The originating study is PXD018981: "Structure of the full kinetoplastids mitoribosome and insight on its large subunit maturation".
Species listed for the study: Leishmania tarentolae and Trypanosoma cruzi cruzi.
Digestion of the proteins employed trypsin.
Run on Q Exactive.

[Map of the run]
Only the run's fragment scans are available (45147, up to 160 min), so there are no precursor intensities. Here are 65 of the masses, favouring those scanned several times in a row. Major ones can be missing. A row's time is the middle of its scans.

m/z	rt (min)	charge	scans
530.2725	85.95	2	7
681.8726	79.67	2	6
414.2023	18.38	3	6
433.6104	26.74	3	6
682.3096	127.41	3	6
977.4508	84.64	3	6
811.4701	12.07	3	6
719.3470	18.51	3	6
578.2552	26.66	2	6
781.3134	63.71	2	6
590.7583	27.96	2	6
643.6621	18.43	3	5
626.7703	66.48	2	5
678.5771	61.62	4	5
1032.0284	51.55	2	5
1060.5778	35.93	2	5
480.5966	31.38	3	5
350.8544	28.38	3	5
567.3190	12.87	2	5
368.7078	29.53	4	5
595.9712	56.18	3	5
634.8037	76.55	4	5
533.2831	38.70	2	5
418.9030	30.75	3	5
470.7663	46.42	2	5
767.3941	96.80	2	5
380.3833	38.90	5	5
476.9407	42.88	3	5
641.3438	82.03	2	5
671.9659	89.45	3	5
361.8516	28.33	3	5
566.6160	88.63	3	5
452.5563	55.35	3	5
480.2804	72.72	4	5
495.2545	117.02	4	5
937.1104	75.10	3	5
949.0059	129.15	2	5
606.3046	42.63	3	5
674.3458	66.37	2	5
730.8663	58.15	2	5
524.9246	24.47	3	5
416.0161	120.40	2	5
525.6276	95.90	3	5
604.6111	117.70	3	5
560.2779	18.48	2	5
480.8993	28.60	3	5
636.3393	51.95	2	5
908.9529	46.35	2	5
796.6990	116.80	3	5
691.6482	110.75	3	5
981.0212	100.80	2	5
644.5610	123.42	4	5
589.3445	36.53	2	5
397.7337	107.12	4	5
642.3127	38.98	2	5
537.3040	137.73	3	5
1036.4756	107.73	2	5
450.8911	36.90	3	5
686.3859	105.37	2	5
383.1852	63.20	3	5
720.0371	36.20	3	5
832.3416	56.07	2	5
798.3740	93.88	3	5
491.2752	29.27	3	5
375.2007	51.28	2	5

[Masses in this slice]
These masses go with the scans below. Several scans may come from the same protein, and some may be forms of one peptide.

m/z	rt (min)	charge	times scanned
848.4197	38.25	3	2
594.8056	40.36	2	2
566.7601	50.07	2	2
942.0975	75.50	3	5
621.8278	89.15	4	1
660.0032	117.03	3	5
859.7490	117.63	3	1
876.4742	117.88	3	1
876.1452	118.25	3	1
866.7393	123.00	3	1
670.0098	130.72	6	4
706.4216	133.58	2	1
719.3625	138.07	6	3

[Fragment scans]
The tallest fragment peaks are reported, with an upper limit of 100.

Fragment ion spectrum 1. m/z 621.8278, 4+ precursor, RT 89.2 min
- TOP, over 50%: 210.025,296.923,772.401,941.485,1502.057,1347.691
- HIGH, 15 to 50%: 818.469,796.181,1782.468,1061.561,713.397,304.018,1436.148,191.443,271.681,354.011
Possible identities:
#1 SLLQRDPMPVAGSANETELTKAR [tentative]
Protein: Uncharacterized protein (C3747_130g58, A0A2V2WB63, Trypanosoma cruzi), if the peptide is right
Peak assignments:
772.401 y15²⁺
941.485 b8
1347.691 y13
818.469 y7
1061.561 y9
713.397 b6

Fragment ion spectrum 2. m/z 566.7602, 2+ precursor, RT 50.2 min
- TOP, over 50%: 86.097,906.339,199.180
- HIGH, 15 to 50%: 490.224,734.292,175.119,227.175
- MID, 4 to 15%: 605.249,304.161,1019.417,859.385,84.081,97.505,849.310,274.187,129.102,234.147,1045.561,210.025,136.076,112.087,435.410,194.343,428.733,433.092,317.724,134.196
Possible identities:
#1 LLNEDEEDR [tentative]
Protein: Trypanosoma Tc-38 (p38) protein domain-containing protein (C3747_234g49, A0A2V2VP44, Trypanosoma cruzi), if the peptide is right
Peak assignments:
86.097 imm L/I
906.339 y7
199.180 a2
175.119 y1
227.175 b2
1019.417 y8
112.087 imm R-NH3

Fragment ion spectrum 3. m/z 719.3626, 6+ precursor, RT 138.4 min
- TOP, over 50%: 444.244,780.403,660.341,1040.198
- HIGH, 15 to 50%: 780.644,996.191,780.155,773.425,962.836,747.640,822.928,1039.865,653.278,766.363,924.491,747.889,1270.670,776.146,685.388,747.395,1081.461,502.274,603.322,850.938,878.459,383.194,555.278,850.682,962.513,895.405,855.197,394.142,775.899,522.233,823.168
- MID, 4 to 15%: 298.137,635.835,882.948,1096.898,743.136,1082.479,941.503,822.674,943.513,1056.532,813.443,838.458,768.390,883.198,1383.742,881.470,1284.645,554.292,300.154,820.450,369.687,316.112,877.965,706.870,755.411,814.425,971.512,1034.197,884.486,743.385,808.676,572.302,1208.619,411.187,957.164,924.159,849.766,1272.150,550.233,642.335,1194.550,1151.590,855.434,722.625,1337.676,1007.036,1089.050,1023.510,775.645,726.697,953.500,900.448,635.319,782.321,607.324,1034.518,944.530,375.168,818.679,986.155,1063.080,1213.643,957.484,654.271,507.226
Possible identities: unassigned

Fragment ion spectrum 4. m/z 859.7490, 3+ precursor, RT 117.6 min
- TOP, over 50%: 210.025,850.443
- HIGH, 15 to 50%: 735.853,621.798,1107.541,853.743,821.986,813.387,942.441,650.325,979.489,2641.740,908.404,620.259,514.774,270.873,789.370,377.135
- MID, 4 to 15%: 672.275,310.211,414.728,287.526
Possible identities:
#1 C[Pyro-carbamidomethyl]LAERVTEGKDLDQETVTTLC[Carbamidomethyl]R [doubtful]
Protein: Mitochondrial RNA binding complex 1 subunit (ECC02_008055, A0A7J6XXC3, Trypanosoma cruzi), if the peptide is right
Peak assignments:
850.443 y7
735.853 b13²⁺
621.798 b11²⁺
1107.541 y9
853.743 precursor-H2O³⁺
813.387 b7
942.441 b8
650.325 y5
979.489 y8

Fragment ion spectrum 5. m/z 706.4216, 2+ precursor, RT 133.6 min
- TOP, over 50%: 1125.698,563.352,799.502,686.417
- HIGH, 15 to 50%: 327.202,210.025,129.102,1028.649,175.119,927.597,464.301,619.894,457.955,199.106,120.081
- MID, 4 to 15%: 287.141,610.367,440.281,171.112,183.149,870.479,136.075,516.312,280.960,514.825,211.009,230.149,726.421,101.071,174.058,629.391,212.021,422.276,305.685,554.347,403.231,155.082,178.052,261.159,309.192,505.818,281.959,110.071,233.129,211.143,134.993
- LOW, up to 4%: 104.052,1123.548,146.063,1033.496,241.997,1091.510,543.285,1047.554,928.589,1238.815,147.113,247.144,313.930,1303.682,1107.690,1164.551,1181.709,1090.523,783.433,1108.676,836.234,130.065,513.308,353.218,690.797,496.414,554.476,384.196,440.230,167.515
Possible identities:
#1 [Acetyl]-MLPTKLGLLVER [confident]
Protein: Mitochondrial RNA binding complex 1 subunit (ECC02_008055, A0A7J6XXC3, Trypanosoma cruzi)
Peak assignments:
1125.698 y10
563.352 y10²⁺
799.502 y7
686.417 y6
327.202 int PTK
1028.649 y9
175.119 y1
927.597 y8
464.301 y8²⁺
619.894 y11²⁺
199.106 int PT
287.141 b2
171.112 int LG
183.149 int LP-CO
516.312 y4
514.825 y9²⁺
230.149 int TK
726.421 b6
174.058 b1
629.391 y5
554.347 y10-H2O²⁺
403.231 y3
309.192 int PTK-H2O
505.818 y9-H2O²⁺
211.143 int LP
104.052 imm M
146.063 a1
1107.690 y10-H2O
1108.676 b10
384.196 b3

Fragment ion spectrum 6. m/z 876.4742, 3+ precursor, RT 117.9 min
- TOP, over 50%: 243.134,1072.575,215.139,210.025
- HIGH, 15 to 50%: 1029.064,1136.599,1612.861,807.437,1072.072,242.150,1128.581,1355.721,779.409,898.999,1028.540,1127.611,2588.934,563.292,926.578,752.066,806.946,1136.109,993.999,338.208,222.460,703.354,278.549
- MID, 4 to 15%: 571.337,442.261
Possible identities:
#1 ELIQSSTAALTGVEGQDARKPLQLT selected as M+1 [fairly confident]
Protein: Mitochondrial RNA binding complex 1 subunit (ECC02_008055, A0A7J6XXC3, Trypanosoma cruzi)
Peak assignments:
243.134 b2
1072.575 y21²⁺ 13C
215.139 a2
1612.861 y15
1072.072 y21²⁺
242.150 int IQ
1355.721 y12
898.999 y17²⁺
1028.540 b20²⁺
926.578 y8
806.946 y15²⁺
1136.109 y22²⁺
338.208 b3-H2O
571.337 y5

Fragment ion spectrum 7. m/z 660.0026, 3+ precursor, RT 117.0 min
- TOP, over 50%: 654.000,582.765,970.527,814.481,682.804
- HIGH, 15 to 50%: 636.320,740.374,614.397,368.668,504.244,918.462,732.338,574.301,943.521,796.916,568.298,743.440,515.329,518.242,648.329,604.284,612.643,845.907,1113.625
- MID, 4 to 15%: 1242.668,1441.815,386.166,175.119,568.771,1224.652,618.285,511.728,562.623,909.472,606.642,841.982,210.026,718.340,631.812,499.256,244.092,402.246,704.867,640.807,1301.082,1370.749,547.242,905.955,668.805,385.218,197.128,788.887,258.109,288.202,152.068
Possible identities: unidentified

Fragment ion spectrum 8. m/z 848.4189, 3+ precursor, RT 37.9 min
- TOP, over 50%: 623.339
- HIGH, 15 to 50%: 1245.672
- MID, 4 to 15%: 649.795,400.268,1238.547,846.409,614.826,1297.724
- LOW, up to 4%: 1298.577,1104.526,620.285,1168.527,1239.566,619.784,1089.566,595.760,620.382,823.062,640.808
Possible identities: no reliable match

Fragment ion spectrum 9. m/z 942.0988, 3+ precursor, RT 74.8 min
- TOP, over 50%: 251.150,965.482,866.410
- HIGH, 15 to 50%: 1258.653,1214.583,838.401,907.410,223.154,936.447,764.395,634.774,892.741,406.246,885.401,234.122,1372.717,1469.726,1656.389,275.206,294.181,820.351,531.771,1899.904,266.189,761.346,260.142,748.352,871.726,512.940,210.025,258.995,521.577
Possible identities: no peptide assigned

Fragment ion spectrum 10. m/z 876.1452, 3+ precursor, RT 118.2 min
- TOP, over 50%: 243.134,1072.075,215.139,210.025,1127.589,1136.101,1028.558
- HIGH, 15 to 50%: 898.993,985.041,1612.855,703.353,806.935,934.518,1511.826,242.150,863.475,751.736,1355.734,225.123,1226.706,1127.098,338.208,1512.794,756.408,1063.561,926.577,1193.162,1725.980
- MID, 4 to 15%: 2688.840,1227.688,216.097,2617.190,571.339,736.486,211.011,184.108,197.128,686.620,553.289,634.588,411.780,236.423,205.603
Possible identities:
#1 ELIQSSTAALTGVEGQDARKPLQLT [fairly confident]
Protein: Mitochondrial RNA binding complex 1 subunit (ECC02_008055, A0A7J6XXC3, Trypanosoma cruzi)
Peak assignments:
243.134 b2
1072.075 y21²⁺
215.139 a2
1127.589 y22-NH3²⁺
1136.101 y22²⁺
1028.558 y20²⁺
898.993 y17²⁺
985.041 y19²⁺
1612.855 y15
806.935 y15²⁺
934.518 y18²⁺
1511.826 y14
242.150 int IQ
863.475 y16²⁺
1355.734 y12
225.123 b2-H2O
1226.706 y11
1127.098 y22-H2O²⁺
338.208 b3-H2O
756.408 y14²⁺
1063.561 y21-NH3²⁺
926.577 y8
1725.980 y16
216.097 int QS
571.339 y5
553.289 b5-H2O

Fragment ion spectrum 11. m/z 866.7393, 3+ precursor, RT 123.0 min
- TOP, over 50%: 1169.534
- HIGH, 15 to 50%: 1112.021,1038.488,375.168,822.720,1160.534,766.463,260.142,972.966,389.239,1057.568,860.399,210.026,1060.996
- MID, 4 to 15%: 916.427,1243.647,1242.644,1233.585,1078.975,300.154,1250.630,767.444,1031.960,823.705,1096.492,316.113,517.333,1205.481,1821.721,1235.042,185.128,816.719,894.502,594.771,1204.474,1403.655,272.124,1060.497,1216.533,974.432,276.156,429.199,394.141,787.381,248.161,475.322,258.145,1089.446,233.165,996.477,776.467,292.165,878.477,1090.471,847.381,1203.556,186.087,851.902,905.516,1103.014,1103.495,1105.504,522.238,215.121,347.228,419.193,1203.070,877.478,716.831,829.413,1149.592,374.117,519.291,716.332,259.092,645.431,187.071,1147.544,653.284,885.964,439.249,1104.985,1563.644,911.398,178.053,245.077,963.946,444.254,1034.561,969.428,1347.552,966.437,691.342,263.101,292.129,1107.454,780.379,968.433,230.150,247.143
Possible identities: not identified

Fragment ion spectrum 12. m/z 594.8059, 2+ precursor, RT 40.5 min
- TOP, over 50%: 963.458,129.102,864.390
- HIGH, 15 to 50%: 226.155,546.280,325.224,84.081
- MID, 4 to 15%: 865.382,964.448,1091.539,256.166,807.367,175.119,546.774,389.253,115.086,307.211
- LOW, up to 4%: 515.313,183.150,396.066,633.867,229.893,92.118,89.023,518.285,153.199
Possible identities: no confident match

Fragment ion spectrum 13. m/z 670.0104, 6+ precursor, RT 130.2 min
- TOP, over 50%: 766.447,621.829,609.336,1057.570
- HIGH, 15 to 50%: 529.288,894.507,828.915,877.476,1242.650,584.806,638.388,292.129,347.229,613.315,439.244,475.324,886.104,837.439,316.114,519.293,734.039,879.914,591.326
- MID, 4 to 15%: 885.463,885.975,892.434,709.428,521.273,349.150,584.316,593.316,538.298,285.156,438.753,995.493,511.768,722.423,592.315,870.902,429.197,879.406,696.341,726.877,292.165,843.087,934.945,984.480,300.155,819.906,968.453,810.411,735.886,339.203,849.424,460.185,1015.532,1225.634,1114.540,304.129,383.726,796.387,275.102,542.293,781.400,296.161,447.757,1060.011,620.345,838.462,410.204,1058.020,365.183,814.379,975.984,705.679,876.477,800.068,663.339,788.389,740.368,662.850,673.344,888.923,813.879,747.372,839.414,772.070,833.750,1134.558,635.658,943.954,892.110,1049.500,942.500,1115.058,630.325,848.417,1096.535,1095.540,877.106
Possible identities: unassigned

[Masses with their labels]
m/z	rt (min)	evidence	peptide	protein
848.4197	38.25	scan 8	unknown	-
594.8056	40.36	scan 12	unknown	-
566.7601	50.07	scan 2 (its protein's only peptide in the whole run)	LLNEDEEDR (only a guess)	Trypanosoma Tc-38 (p38) protein domain-containing protein (A0A2V2VP44), if the peptide is right (rests on one peptide)
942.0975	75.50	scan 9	unknown	-
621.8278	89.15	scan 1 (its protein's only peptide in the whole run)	SLLQRDPMPVAGSANETELTKAR (uncertain)	Uncharacterized protein (A0A2V2WB63), if the peptide is right (rests on one peptide)
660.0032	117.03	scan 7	unknown	-
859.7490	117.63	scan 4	C[Pyro-carbamidomethyl]LAERVTEGKDLDQETVTTLC[Carbamidomethyl]R (only a guess)	Mitochondrial RNA binding complex 1 subunit (A0A7J6XXC3), if the peptide is right
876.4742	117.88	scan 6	ELIQSSTAALTGVEGQDARKPLQLT selected as M+1	Mitochondrial RNA binding complex 1 subunit (A0A7J6XXC3)
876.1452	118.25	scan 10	ELIQSSTAALTGVEGQDARKPLQLT	Mitochondrial RNA binding complex 1 subunit (A0A7J6XXC3)
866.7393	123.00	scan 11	unknown	-
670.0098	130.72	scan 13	unknown	-
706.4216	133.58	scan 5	[Acetyl]-MLPTKLGLLVER	Mitochondrial RNA binding complex 1 subunit (A0A7J6XXC3)
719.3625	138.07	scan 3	unknown	-

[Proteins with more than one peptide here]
- Scans 5, 6 and 10: 2 peptides of Mitochondrial RNA binding complex 1 subunit (ECC02_008055, A0A7J6XXC3, Trypanosoma cruzi). These scans cover residues 11-22 and 857-881 of its 881 residues. Scan 4 may belong here too.